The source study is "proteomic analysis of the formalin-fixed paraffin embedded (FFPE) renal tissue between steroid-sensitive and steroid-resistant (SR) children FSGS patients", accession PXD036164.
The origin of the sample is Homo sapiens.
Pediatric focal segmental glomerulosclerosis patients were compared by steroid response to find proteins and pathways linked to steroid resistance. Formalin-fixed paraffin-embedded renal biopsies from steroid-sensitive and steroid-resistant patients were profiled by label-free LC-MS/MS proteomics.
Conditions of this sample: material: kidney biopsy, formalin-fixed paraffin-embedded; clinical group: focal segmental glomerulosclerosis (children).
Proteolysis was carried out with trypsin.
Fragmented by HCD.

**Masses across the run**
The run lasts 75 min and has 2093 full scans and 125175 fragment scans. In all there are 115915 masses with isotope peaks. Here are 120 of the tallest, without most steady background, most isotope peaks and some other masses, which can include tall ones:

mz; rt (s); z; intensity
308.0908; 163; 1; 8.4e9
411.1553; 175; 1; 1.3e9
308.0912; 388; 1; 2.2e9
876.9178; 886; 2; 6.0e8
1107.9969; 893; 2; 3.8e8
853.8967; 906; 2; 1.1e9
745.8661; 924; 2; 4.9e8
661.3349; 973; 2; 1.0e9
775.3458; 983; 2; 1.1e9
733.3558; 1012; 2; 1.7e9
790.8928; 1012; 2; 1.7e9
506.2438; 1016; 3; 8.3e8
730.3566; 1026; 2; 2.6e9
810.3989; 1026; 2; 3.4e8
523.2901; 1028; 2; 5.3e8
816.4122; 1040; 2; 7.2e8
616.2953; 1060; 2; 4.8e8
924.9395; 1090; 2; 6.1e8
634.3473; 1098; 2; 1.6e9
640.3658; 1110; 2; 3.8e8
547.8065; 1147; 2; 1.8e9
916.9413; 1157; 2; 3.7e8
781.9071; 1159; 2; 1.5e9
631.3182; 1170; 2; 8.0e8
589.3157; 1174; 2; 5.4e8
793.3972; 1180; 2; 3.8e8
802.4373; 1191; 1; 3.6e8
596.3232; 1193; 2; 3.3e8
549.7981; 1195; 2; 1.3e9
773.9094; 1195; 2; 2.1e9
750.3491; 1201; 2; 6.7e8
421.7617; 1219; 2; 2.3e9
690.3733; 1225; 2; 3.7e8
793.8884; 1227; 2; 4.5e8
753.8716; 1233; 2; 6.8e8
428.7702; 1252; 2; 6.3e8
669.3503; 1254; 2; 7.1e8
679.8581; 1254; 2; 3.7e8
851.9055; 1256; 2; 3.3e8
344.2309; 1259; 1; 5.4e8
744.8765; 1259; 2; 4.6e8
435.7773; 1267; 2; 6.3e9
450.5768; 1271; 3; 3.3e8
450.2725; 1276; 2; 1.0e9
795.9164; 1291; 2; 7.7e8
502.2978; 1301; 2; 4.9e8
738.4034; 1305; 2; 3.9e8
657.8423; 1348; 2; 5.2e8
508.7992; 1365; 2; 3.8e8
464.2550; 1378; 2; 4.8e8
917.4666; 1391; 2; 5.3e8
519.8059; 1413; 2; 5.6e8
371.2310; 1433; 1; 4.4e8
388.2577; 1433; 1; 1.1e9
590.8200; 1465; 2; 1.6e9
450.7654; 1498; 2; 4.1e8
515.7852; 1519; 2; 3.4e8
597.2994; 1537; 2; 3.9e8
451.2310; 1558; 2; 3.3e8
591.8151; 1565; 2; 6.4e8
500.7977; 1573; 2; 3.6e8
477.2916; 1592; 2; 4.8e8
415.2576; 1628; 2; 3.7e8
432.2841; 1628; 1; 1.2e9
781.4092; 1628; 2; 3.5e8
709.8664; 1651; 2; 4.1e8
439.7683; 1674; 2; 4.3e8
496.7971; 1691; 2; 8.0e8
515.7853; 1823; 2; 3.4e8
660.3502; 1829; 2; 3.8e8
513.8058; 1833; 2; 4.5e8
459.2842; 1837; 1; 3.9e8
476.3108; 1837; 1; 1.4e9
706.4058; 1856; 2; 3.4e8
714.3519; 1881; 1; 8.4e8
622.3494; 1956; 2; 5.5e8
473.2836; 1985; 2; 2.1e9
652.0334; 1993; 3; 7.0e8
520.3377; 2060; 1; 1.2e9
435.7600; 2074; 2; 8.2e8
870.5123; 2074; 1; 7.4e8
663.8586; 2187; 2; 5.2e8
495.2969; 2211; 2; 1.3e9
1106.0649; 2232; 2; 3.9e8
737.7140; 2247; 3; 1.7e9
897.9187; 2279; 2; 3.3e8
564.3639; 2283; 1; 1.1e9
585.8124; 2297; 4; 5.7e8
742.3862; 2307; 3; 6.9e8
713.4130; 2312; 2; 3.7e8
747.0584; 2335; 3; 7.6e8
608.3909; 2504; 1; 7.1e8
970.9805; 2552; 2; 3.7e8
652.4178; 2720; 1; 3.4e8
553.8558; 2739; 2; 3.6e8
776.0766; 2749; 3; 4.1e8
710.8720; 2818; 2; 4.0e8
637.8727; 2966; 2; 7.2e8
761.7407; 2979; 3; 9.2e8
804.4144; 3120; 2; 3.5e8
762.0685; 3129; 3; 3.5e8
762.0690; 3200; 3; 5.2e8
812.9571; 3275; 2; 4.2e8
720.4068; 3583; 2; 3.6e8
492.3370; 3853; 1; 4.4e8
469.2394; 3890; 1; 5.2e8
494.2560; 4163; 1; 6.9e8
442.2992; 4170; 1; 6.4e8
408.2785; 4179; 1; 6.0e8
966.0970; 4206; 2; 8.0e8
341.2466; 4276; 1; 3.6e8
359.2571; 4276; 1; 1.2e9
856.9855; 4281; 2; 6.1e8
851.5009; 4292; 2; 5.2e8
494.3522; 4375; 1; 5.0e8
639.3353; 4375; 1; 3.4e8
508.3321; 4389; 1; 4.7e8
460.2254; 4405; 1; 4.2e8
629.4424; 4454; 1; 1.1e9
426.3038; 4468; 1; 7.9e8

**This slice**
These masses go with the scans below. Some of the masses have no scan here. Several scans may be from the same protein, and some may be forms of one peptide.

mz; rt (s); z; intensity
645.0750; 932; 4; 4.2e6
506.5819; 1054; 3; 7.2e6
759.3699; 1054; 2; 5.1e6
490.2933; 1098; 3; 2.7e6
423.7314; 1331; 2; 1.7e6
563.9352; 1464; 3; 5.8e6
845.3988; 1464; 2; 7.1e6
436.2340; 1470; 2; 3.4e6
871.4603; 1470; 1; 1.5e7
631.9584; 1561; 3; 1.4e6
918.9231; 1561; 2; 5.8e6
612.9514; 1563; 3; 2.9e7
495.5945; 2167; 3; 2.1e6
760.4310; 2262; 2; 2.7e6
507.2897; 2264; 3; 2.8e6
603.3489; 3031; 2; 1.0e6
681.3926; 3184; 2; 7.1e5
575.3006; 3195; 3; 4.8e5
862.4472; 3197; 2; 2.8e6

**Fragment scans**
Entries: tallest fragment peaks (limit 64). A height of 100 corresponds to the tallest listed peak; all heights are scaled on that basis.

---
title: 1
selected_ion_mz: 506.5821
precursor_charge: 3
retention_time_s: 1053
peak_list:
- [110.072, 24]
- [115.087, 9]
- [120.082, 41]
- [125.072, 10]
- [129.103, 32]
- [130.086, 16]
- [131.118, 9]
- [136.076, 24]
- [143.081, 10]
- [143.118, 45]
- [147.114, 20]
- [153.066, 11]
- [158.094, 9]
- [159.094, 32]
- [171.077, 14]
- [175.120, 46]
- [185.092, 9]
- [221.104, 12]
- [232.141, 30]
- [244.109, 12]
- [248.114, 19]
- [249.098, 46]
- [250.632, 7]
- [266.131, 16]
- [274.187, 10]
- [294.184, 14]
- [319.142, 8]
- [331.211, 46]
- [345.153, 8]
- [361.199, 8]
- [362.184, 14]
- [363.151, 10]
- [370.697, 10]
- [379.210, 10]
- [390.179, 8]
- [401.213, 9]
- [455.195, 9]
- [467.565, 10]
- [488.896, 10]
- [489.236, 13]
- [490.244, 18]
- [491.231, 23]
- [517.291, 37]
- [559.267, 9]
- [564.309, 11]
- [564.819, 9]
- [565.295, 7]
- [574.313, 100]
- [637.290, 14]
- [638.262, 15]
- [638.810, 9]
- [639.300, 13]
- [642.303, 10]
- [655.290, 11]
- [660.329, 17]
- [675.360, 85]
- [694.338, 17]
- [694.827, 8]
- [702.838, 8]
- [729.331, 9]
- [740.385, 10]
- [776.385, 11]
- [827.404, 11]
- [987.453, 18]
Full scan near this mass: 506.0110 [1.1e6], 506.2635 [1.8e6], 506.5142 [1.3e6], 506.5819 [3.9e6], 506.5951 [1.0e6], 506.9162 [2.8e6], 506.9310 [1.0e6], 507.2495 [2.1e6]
Identified fragments:
m/z 175.120: y1+
m/z 232.141: y2+
m/z 331.211: y3+
m/z 517.291: y4+
m/z 574.313: y5+
m/z 675.360: y6+
m/z 379.210: b3+
m/z 655.290: b5+
m/z 158.094: y1-NH3+
m/z 250.632: y4-NH3++
m/z 248.114: b2-H2O+
m/z 249.098: b2-NH3+
m/z 361.199: b3-H2O+
m/z 362.184: b3-NH3+
m/z 490.244: b4-H2O+
m/z 491.231: b4-NH3+
m/z 638.262: b5-NH3+
m/z 319.142: b5-H2O++
m/z 363.151: b6-NH3++
m/z 244.109: internal-GW
m/z 110.072: imm(H)
m/z 159.094: imm(W)
Matches:
1. QHIEM[+15.9949]STTGWVGR [99%]

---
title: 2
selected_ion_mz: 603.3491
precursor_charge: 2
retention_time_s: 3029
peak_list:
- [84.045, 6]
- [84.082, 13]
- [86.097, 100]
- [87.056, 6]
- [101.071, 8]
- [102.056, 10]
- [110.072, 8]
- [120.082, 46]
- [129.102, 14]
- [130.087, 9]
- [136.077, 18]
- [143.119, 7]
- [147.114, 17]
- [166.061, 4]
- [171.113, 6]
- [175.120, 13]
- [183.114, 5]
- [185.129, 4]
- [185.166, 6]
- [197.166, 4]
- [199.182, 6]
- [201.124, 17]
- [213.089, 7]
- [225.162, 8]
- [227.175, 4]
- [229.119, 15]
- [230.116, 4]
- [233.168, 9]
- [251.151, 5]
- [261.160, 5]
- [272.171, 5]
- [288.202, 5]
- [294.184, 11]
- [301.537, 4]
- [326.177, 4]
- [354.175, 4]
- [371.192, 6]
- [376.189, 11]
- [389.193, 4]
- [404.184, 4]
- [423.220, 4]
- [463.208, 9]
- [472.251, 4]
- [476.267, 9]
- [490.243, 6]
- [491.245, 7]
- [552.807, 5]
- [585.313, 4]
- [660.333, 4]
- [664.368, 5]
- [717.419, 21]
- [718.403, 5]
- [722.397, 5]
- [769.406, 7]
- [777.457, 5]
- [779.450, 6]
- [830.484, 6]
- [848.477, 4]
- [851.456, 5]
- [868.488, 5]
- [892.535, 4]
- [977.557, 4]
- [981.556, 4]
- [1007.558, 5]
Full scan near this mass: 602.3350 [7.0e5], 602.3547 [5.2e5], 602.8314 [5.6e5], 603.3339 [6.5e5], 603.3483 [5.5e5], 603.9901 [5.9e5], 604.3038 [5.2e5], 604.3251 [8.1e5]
Identified fragments:
m/z 147.114: y1+
m/z 491.245: y4+
m/z 717.419: y6+
m/z 977.557: y8+
m/z 229.119: b2+
m/z 376.189: b3+
m/z 129.102: y1-H2O+
m/z 130.087: y1-NH3+
m/z 201.124: a2+
m/z 199.182: internal-II-CO
m/z 227.175: internal-II
m/z 233.168: internal-FI-CO
m/z 261.160: internal-FI
m/z 84.045: imm(E-H2O)
m/z 84.082: imm(K-NH3)
m/z 86.097: imm(L/I)
m/z 87.056: imm(N)
m/z 102.056: imm(E)
m/z 120.082: imm(F)
Matches:
1. LDFIILNETK [99%]

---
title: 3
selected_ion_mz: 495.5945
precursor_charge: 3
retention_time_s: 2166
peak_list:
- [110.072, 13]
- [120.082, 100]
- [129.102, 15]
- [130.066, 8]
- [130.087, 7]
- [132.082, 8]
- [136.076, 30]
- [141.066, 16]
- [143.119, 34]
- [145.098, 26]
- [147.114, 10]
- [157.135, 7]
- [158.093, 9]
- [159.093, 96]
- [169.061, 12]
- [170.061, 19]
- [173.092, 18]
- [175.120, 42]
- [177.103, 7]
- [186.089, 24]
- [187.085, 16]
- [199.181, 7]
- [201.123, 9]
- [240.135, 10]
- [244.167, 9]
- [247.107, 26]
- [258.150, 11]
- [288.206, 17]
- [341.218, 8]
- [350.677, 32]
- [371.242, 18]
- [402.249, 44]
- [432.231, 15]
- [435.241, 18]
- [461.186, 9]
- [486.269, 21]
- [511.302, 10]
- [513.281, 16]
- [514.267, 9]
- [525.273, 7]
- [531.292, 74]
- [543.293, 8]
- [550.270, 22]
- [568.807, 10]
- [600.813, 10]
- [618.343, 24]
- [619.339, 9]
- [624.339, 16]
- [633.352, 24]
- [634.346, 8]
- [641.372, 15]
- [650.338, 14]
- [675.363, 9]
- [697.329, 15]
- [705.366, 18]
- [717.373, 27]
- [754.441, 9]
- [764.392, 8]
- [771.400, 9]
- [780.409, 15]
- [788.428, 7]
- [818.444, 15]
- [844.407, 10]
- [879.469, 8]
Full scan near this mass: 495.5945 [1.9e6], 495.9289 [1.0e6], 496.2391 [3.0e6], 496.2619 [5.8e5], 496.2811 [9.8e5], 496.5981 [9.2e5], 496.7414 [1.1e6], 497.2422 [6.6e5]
Identified fragments:
m/z 175.120: y1+
m/z 435.241: y3+
m/z 550.270: y4+
m/z 697.329: y5+
m/z 844.407: y6+
m/z 543.293: y8++
m/z 600.813: y9++
m/z 650.338: y10++
m/z 186.089: b2+
m/z 641.372: b6+
m/z 788.428: b7+
m/z 371.242: y3-CH4SO+
m/z 486.269: y4-CH4SO+
m/z 780.409: y6-CH4SO+
m/z 511.302: y8-CH4SO++
m/z 618.343: y10-CH4SO++
m/z 169.061: b2-NH3+
m/z 525.273: b5-NH3+
m/z 624.339: b6-NH3+
m/z 771.400: b7-NH3+
m/z 158.093: a2+
m/z 120.082: imm(F)
Matches:
1. ANVDK[+14.0157]VFFDLM[+15.9949]R [85%]

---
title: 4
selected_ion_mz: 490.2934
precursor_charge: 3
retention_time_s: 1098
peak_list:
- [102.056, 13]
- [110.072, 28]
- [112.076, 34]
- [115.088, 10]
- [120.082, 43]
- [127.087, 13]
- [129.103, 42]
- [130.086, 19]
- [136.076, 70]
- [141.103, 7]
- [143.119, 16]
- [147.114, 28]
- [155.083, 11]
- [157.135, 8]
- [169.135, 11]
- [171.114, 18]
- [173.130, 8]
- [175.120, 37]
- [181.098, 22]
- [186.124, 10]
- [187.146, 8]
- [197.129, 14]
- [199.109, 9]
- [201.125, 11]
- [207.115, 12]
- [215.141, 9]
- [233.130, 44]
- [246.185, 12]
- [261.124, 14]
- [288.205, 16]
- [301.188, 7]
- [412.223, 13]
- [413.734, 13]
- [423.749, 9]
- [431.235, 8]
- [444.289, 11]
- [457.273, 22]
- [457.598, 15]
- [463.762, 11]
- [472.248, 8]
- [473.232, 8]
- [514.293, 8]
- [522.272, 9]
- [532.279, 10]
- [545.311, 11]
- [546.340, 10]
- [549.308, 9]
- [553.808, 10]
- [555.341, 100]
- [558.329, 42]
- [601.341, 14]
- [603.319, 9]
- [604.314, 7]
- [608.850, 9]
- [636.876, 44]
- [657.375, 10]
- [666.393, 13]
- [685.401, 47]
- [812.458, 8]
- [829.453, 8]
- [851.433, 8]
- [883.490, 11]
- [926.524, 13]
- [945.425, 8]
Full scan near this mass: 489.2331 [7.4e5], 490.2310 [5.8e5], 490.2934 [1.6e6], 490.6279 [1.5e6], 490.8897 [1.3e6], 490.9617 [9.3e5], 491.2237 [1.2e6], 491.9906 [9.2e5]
Identified fragments:
m/z 147.114: y1+
m/z 246.185: y2+
m/z 444.289: y4+
m/z 558.329: y5+
m/z 555.341: y11++
m/z 636.876: y12++
m/z 685.401: y13++
m/z 457.273: y13+++
m/z 197.129: b2+
m/z 129.103: y1-H2O+
m/z 130.086: y1-NH3+
m/z 546.340: y11-H2O++
m/z 666.393: b6-H2O+
m/z 169.135: a2+
m/z 412.223: internal-VNPT
m/z 136.076: imm(Y)
Matches:
1. VPYPK[+28.0313]AGAVNPTVK [80%]

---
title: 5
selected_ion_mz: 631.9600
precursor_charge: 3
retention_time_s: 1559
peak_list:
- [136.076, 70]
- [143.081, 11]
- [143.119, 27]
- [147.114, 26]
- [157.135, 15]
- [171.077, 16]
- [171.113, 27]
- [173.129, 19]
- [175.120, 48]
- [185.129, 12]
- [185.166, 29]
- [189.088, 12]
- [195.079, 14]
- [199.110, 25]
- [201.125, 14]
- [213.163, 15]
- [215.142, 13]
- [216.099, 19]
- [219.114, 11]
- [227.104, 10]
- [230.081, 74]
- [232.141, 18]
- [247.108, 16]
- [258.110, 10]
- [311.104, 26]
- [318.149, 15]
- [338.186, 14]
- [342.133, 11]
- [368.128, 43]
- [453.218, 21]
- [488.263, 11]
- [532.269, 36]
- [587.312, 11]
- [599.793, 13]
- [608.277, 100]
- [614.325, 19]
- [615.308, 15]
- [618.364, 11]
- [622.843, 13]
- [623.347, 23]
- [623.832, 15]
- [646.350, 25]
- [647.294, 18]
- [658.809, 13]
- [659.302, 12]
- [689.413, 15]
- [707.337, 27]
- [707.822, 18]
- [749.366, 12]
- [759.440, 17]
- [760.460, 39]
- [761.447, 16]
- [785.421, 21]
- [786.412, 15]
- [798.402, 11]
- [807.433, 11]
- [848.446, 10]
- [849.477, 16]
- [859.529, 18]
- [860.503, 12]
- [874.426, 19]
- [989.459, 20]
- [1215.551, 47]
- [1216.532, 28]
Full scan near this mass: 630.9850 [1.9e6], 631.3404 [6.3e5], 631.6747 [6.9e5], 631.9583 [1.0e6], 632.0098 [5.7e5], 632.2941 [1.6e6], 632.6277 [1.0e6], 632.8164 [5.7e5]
Identified fragments:
m/z 175.120: y1+
m/z 338.186: y2+
m/z 532.269: y3+
m/z 647.294: y4+
m/z 874.426: y6+
m/z 989.459: y7+
m/z 1215.551: y9+
m/z 608.277: y9++
m/z 658.809: y10++
m/z 707.337: y11++
m/z 311.104: b2+
m/z 368.128: b3+
m/z 247.108: b2-CH4SO+
m/z 318.149: internal-M[+15.9949]GL
m/z 342.133: internal-PED
m/z 136.076: imm(Y)
Matches:
1. YM[+15.9949]GLPTPEDNLDH[+57.0215]YR [75%]

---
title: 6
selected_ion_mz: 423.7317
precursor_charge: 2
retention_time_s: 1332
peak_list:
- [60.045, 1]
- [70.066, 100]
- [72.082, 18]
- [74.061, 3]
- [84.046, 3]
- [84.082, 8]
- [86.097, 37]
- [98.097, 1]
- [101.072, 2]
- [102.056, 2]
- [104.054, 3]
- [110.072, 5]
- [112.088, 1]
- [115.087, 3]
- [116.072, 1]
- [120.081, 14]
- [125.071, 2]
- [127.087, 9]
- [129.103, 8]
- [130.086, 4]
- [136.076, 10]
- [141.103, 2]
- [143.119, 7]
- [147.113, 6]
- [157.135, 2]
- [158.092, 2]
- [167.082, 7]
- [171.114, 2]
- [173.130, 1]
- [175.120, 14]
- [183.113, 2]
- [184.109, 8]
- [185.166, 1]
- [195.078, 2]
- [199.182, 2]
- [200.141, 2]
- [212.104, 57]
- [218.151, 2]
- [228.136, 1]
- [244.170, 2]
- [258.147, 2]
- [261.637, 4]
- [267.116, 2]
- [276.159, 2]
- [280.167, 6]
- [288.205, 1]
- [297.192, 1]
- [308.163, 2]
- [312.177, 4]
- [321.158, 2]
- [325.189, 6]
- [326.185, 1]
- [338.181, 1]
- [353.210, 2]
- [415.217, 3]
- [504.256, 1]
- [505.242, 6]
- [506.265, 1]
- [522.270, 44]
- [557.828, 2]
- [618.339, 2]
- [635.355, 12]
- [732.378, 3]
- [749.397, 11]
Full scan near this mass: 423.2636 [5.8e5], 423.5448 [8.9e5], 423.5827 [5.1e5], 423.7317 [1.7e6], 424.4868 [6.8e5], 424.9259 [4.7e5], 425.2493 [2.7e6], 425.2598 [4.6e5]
Identified fragments:
m/z 175.120: y1+
m/z 338.181: y2+
m/z 522.270: y4+
m/z 261.637: y4++
m/z 635.355: y5+
m/z 749.397: y6+
m/z 212.104: b2+
m/z 325.189: b3+
m/z 158.092: y1-NH3+
m/z 321.158: y2-NH3+
m/z 504.256: y4-H2O+
m/z 505.242: y4-NH3+
m/z 732.378: y6-NH3+
m/z 195.078: b2-NH3+
m/z 308.163: b3-NH3+
m/z 184.109: a2+
m/z 297.192: a3+
m/z 415.217: precursor-NH3++
m/z 200.141: internal-NL-CO
m/z 228.136: internal-NL
m/z 60.045: imm(S)
m/z 70.066: imm(P)
m/z 86.097: imm(L/I)
m/z 112.088: imm(R-NH3)
m/z 136.076: imm(Y)
Matches:
1. PNLPSYR [98%]

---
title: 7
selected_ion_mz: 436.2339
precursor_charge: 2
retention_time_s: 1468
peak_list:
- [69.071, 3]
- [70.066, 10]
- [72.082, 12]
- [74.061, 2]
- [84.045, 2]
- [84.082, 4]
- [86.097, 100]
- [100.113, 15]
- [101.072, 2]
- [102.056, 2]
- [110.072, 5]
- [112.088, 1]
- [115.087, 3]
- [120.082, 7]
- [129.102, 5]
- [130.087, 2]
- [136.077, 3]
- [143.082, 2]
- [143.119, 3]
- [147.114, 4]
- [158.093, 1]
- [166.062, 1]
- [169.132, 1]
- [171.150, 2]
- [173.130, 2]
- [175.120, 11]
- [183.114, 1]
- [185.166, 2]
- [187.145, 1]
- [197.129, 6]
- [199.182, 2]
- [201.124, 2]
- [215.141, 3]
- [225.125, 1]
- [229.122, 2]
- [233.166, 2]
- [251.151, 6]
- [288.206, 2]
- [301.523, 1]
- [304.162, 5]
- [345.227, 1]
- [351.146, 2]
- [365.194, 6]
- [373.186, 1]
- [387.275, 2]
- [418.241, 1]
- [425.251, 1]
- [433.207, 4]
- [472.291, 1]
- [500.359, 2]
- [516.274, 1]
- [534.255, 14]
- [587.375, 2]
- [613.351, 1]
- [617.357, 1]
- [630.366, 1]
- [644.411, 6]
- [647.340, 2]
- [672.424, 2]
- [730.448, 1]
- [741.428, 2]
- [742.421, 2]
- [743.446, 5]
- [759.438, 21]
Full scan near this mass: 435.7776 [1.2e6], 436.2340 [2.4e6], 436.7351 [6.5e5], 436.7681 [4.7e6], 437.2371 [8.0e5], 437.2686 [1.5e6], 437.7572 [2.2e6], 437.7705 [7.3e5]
Identified fragments:
m/z 175.120: y1+
m/z 304.162: y2+
m/z 433.207: y3+
m/z 534.255: y4+
m/z 647.340: y5+
m/z 225.125: b2+
m/z 158.093: y1-NH3+
m/z 742.421: y6-H2O+
m/z 84.045: a1+
m/z 197.129: a2+
m/z 187.145: internal-IT-CO
m/z 215.141: internal-IT
m/z 74.061: imm(T)
m/z 86.097: imm(L/I)
m/z 101.072: imm(Q)
m/z 102.056: imm(E)
m/z 112.088: imm(R-NH3)
Matches:
1. [-17.0265]-QLITEER [99%]

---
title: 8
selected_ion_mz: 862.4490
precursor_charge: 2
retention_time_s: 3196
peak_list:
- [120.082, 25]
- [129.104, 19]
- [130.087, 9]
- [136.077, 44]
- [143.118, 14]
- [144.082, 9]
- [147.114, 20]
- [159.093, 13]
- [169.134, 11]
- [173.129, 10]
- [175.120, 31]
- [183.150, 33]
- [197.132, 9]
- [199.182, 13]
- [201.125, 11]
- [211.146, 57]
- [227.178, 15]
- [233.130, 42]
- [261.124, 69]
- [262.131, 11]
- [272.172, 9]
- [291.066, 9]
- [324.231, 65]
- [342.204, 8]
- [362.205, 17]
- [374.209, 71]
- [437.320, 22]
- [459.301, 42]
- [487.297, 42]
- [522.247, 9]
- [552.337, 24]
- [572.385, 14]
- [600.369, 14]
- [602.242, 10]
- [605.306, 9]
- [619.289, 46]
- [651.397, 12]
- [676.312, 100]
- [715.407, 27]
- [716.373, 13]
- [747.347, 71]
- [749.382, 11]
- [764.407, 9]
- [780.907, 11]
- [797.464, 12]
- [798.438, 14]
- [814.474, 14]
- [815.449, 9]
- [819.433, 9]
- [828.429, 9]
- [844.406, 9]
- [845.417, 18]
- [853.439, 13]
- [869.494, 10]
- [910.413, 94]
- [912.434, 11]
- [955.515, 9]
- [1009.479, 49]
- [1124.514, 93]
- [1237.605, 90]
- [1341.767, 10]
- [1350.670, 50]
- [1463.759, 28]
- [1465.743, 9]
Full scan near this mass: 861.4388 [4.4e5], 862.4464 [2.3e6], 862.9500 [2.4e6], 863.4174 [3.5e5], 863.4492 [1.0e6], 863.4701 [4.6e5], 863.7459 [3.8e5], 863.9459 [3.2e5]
Identified fragments:
m/z 147.114: y1+
m/z 362.205: y3+
m/z 619.289: y5+
m/z 676.312: y6+
m/z 747.347: y7+
m/z 910.413: y8+
m/z 1009.479: y9+
m/z 1124.514: y10+
m/z 1237.605: y11+
m/z 1350.670: y12+
m/z 1463.759: y13+
m/z 780.907: y14++
m/z 261.124: b2+
m/z 374.209: b3+
m/z 487.297: b4+
m/z 600.369: b5+
m/z 715.407: b6+
m/z 814.474: b7+
m/z 129.104: y1-H2O+
m/z 130.087: y1-NH3+
m/z 233.130: a2+
m/z 459.301: a4+
m/z 572.385: a5+
m/z 853.439: precursor-H2O++
m/z 183.150: internal-PL-CO
m/z 199.182: internal-LL-CO
m/z 211.146: internal-PL
m/z 227.178: internal-LL
m/z 324.231: internal-PLL
m/z 342.204: internal-LLD
m/z 552.337: internal-PLLLD
m/z 136.077: imm(Y)
Matches:
1. YPLLLDVYAGPC[+57.0215]SQK [99%]

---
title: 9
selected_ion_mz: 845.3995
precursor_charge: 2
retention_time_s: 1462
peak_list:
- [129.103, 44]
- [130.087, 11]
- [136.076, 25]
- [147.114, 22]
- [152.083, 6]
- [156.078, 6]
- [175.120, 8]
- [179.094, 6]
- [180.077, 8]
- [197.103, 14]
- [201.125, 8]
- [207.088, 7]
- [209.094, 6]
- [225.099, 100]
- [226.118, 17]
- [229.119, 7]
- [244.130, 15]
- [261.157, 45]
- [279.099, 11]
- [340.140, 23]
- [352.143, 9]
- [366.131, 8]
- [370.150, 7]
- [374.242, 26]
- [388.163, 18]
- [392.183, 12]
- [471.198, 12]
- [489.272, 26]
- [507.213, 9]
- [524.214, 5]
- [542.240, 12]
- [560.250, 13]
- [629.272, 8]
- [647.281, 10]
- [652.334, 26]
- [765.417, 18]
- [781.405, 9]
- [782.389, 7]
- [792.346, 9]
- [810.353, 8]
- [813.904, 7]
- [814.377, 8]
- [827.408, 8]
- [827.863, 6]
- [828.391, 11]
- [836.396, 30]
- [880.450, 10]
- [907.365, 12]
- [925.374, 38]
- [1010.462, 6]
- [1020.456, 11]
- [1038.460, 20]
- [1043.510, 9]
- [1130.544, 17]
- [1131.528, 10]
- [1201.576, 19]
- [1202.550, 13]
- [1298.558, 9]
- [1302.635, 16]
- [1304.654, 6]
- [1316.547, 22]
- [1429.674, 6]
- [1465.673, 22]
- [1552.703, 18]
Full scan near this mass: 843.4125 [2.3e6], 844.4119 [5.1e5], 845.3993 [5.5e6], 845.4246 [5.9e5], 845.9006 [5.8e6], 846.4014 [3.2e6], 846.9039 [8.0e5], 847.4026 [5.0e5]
Identified fragments:
m/z 147.114: y1+
m/z 261.157: y2+
m/z 374.242: y3+
m/z 489.272: y4+
m/z 652.334: y5+
m/z 765.417: y6+
m/z 880.450: y7+
m/z 1043.510: y8+
m/z 1130.544: y9+
m/z 1201.576: y10+
m/z 1302.635: y11+
m/z 225.099: b2+
m/z 388.163: b3+
m/z 560.250: b5+
m/z 647.281: b6+
m/z 810.353: b7+
m/z 925.374: b8+
m/z 1038.460: b9+
m/z 1316.547: b11+
m/z 129.103: y1-H2O+
m/z 130.087: y1-NH3+
m/z 244.130: y2-NH3+
m/z 207.088: b2-H2O+
m/z 370.150: b3-H2O+
m/z 471.198: b4-H2O+
m/z 542.240: b5-H2O+
m/z 629.272: b6-H2O+
m/z 907.365: b8-H2O+
m/z 1020.456: b9-H2O+
m/z 197.103: a2+
m/z 1010.462: a9+
m/z 836.396: precursor-H2O++
m/z 201.125: internal-DI-CO
m/z 229.119: internal-DI
m/z 279.099: internal-YD
m/z 366.131: internal-SYD
m/z 392.183: internal-YDI
m/z 507.213: internal-DIYD
m/z 136.076: imm(Y)
Matches:
1. HSYTASYDIYDLNK [99%]

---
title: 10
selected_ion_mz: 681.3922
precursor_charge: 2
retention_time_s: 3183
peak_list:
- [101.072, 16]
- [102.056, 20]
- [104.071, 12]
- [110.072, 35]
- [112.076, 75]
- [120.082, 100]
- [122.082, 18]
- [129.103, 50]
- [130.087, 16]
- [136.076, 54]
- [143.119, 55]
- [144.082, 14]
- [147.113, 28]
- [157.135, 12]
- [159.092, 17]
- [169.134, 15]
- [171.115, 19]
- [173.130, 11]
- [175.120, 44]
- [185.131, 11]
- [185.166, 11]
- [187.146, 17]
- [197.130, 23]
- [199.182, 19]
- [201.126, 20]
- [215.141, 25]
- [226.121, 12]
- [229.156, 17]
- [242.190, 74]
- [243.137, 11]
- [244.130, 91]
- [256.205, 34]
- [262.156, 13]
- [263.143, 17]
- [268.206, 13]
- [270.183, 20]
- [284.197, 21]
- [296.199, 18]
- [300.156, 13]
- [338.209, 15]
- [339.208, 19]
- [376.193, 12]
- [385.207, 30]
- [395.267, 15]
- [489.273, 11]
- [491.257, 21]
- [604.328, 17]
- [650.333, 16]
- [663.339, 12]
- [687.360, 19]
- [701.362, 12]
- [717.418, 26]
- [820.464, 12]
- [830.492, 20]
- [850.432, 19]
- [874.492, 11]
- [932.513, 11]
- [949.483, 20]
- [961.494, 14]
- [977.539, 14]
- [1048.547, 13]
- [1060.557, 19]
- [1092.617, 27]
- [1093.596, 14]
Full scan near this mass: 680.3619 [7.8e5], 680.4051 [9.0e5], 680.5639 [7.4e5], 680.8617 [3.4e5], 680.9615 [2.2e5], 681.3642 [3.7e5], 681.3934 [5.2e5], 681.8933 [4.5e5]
Identified fragments:
m/z 147.113: y1+
m/z 604.328: y5+
m/z 717.418: y6+
m/z 830.492: y7+
m/z 270.183: b2+
m/z 385.207: b3+
m/z 130.087: y1-NH3+
m/z 129.103: a1+
m/z 242.190: a2+
m/z 489.273: internal-LDFI
m/z 102.056: imm(E)
m/z 120.082: imm(F)
Matches:
1. K[+27.9949]LDFIILNETK [35%]

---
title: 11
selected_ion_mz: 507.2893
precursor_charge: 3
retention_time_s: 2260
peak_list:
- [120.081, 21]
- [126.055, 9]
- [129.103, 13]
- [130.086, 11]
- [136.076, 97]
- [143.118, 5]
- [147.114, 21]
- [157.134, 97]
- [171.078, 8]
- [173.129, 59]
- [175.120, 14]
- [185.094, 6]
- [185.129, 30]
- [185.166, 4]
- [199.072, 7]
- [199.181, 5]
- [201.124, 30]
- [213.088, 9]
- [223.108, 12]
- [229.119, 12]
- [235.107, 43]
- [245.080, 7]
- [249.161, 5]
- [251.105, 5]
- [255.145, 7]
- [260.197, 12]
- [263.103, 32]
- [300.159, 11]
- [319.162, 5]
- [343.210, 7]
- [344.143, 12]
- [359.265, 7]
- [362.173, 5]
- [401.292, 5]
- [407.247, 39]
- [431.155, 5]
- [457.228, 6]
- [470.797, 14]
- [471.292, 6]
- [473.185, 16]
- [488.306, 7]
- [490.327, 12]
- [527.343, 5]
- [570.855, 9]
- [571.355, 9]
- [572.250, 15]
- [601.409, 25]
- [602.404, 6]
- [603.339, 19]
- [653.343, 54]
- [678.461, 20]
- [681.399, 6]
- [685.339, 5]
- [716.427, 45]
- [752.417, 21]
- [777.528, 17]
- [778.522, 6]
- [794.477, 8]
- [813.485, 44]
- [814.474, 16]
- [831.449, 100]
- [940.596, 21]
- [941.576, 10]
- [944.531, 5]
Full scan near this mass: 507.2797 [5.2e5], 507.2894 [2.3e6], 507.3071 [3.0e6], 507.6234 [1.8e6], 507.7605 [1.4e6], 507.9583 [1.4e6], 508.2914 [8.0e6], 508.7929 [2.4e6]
Identified fragments:
m/z 147.114: y1+
m/z 260.197: y2+
m/z 359.265: y3+
m/z 678.461: y5+
m/z 777.528: y6+
m/z 940.596: y7+
m/z 470.797: y7++
m/z 527.343: y8++
m/z 570.855: y9++
m/z 129.103: y1-H2O+
m/z 130.086: y1-NH3+
m/z 199.072: b2-H2O+
m/z 136.076: imm(Y)
m/z 571.355: y9++ isotope
Matches:
1. ESYSIYVYK[+28.0313]VLK [85%]

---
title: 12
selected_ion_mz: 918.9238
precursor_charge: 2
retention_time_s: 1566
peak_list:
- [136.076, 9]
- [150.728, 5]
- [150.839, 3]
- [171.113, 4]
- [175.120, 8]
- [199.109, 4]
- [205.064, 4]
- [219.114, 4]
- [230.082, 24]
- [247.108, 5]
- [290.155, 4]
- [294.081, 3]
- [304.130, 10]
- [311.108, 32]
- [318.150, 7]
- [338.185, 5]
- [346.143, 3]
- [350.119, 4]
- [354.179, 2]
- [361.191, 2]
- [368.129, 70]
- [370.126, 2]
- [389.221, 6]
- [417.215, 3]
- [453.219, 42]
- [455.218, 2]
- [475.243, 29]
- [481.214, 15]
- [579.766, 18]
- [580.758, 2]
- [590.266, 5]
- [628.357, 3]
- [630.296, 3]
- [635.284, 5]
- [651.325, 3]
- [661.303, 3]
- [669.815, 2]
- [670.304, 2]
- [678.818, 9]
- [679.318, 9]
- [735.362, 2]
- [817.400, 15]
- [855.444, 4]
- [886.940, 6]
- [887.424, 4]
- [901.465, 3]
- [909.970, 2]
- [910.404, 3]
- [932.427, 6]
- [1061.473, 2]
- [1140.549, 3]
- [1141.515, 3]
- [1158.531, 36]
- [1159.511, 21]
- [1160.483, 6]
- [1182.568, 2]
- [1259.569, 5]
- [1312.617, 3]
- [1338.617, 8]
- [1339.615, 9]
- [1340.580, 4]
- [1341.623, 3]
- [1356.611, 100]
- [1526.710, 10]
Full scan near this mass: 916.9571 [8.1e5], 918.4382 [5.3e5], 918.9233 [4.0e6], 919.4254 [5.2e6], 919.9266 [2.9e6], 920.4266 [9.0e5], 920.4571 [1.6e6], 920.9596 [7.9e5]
Identified fragments:
m/z 175.120: y1+
m/z 338.185: y2+
m/z 475.243: y3+
m/z 590.266: y4+
m/z 817.400: y6+
m/z 932.427: y7+
m/z 1061.473: y8+
m/z 1158.531: y9+
m/z 579.766: y9++
m/z 1259.569: y10+
m/z 630.296: y10++
m/z 1356.611: y11+
m/z 678.818: y11++
m/z 735.362: y12++
m/z 1526.710: y13+
m/z 311.108: b2+
m/z 368.129: b3+
m/z 481.214: b4+
m/z 679.318: b6+
m/z 1338.617: y11-H2O+
m/z 1339.615: y11-NH3+
m/z 669.815: y11-H2O++
m/z 670.304: y11-NH3++
m/z 247.108: b2-CH4SO+
m/z 304.130: b3-CH4SO+
m/z 350.119: b3-H2O+
m/z 417.215: b4-CH4SO+
m/z 661.303: b6-H2O+
m/z 453.219: a4+
m/z 651.325: a6+
m/z 910.404: precursor-NH3++
m/z 171.113: internal-GL
m/z 199.109: internal-PT
m/z 205.064: internal-M[+15.9949]G
m/z 318.150: internal-M[+15.9949]GL
m/z 136.076: imm(Y)
Matches:
1. YM[+15.9949]GLPTPEDNLDHYR [99%]

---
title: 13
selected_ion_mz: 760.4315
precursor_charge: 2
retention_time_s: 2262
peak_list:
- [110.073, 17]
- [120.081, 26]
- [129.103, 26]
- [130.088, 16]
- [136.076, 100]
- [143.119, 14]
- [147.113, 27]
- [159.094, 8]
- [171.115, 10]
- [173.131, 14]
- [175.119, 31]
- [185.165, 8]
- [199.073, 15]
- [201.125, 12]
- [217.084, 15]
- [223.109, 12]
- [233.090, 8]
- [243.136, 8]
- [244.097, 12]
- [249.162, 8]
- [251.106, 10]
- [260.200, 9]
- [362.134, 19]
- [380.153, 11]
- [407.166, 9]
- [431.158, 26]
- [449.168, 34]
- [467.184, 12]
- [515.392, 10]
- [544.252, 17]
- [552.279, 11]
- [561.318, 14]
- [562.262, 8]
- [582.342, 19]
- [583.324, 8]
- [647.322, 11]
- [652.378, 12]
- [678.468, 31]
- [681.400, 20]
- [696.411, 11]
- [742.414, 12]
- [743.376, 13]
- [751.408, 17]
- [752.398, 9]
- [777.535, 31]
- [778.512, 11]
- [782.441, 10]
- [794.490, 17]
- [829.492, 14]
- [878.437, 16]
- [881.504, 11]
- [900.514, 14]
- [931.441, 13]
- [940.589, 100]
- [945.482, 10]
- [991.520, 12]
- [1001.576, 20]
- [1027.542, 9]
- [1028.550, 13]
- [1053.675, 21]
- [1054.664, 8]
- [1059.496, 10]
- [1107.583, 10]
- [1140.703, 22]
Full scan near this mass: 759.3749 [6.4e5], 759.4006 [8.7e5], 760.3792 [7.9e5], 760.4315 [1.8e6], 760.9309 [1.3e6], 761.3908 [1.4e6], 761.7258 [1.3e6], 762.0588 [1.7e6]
The same neutral mass as scan 11, at another charge and at about the same time. The peaks in common include scan 11's y1+, y2+, y6+ and y7+.
Identified fragments:
m/z 147.113: y1+
m/z 260.200: y2+
m/z 515.392: y4+
m/z 777.535: y6+
m/z 940.589: y7+
m/z 1053.675: y8+
m/z 1140.703: y9+
m/z 652.378: y10++
m/z 217.084: b2+
m/z 380.153: b3+
m/z 467.184: b4+
m/z 129.103: y1-H2O+
m/z 130.088: y1-NH3+
m/z 199.073: b2-H2O+
m/z 362.134: b3-H2O+
m/z 449.168: b4-H2O+
m/z 751.408: precursor-H2O++
m/z 173.131: internal-SI-CO
m/z 201.125: internal-SI
m/z 223.109: internal-SY-CO
m/z 251.106: internal-SY
m/z 136.076: imm(Y)
Matches:
1. ESYSIYVYK[+28.0313]VLK [90%]

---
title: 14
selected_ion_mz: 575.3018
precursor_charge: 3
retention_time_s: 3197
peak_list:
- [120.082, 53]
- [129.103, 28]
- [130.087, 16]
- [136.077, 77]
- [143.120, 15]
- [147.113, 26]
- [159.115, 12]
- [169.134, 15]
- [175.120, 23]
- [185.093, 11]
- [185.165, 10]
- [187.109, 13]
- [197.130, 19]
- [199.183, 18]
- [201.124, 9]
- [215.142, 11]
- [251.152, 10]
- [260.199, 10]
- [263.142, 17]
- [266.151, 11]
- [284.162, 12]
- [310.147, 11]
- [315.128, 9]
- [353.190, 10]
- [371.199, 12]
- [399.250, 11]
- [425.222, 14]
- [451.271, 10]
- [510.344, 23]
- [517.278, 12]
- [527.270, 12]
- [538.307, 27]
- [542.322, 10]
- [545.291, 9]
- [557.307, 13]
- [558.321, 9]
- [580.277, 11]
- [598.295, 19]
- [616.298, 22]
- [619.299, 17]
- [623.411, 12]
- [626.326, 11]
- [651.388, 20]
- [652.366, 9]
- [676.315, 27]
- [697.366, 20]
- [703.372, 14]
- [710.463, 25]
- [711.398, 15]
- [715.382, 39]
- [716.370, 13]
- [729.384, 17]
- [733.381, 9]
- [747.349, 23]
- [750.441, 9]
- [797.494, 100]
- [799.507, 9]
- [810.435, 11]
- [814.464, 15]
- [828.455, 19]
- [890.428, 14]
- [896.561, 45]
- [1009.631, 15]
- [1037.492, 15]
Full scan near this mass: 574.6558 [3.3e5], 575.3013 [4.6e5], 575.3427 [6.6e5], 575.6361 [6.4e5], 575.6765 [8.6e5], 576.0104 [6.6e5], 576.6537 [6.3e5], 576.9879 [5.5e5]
The same neutral mass as scan 8, at another charge and at about the same time. Recurring here: scan 8's b7+, y1+, y5+, y6+ and y7+.
Identified fragments:
m/z 147.113: y1+
m/z 619.299: y5+
m/z 310.147: y5++
m/z 676.315: y6+
m/z 747.349: y7+
m/z 814.464: b7+
m/z 129.103: y1-H2O+
m/z 130.087: y1-NH3+
m/z 136.077: imm(Y)
Matches:
1. YPLLLDVYAGPC[+57.0215]SQK [90%]
Probable co-eluting peptide: VPSVSSSALVSSLHLLK/3 at m/z 575.34, with b2+ 197.130, y2+ 260.199, b3+ 284.162, y4+ 510.344, y6+ 710.463, y7+ 797.494, b9+ 828.455, y8+ 896.561

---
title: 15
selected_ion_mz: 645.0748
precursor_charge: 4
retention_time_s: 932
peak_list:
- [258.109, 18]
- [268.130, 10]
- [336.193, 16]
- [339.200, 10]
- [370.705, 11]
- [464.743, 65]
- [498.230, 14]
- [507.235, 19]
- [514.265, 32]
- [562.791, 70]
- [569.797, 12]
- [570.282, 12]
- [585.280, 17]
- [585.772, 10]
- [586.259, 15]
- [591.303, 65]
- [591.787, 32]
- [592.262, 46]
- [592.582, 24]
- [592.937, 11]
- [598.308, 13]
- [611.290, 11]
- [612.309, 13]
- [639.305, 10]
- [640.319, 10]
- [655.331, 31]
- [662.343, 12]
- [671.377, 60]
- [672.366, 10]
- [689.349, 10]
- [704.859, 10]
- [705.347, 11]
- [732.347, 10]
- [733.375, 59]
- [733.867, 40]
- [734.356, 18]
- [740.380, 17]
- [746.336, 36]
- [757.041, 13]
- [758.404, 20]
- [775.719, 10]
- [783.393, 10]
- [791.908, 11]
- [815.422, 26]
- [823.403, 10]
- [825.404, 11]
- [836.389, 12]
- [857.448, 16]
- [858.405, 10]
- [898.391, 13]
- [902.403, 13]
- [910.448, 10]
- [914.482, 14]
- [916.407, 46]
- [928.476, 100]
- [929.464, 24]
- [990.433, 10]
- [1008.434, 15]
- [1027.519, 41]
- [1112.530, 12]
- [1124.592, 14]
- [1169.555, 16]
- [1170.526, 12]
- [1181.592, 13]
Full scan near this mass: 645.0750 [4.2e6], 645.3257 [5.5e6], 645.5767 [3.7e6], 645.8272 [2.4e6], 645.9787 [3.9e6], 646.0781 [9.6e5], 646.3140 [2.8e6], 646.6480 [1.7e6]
Identified fragments: -
Matches: no confident match

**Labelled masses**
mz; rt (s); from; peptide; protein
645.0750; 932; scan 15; unknown; -
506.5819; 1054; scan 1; QHIEM[+15.9949]STTGWVGR; DPP4
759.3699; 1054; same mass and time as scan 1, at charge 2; QHIEM[+15.9949]STTGWVGR; DPP4
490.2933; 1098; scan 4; VPYPK[+28.0313]AGAVNPTVK (uncertain); DPP4, if the peptide is right
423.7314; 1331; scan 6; PNLPSYR; DPP4
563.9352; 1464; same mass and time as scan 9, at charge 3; HSYTASYDIYDLNK; DPP4
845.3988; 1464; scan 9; HSYTASYDIYDLNK; DPP4
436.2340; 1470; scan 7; [-17.0265]-QLITEER; DPP4
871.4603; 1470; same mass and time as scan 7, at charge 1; [-17.0265]-QLITEER; DPP4
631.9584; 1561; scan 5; YM[+15.9949]GLPTPEDNLDH[+57.0215]YR (uncertain); DPP4, if the peptide is right
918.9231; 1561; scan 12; YM[+15.9949]GLPTPEDNLDHYR; DPP4
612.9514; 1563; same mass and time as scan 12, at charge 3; YM[+15.9949]GLPTPEDNLDHYR; DPP4
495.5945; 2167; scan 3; ANVDK[+14.0157]VFFDLM[+15.9949]R; RALB (or a close relative)
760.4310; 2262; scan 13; ESYSIYVYK[+28.0313]VLK; H2BC11 (or a close relative)
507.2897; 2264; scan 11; ESYSIYVYK[+28.0313]VLK; H2BC11 (or a close relative)
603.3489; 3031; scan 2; LDFIILNETK; DPP4
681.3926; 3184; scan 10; K[+27.9949]LDFIILNETK (only a guess); DPP4, if the peptide is right
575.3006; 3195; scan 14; YPLLLDVYAGPC[+57.0215]SQK; DPP4
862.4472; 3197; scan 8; YPLLLDVYAGPC[+57.0215]SQK; DPP4

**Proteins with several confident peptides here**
- Scans 1, 2, 6, 7, 8, 9, 12 and 14: 7 peptides of Dipeptidyl peptidase 4 (DPP4, P27487). These scans cover residues 126-139, 141-147, 178-184, 344-356, 514-523, 540-554 and 670-684 of its 766 residues. Scans 4, 5 and 10 may belong here too.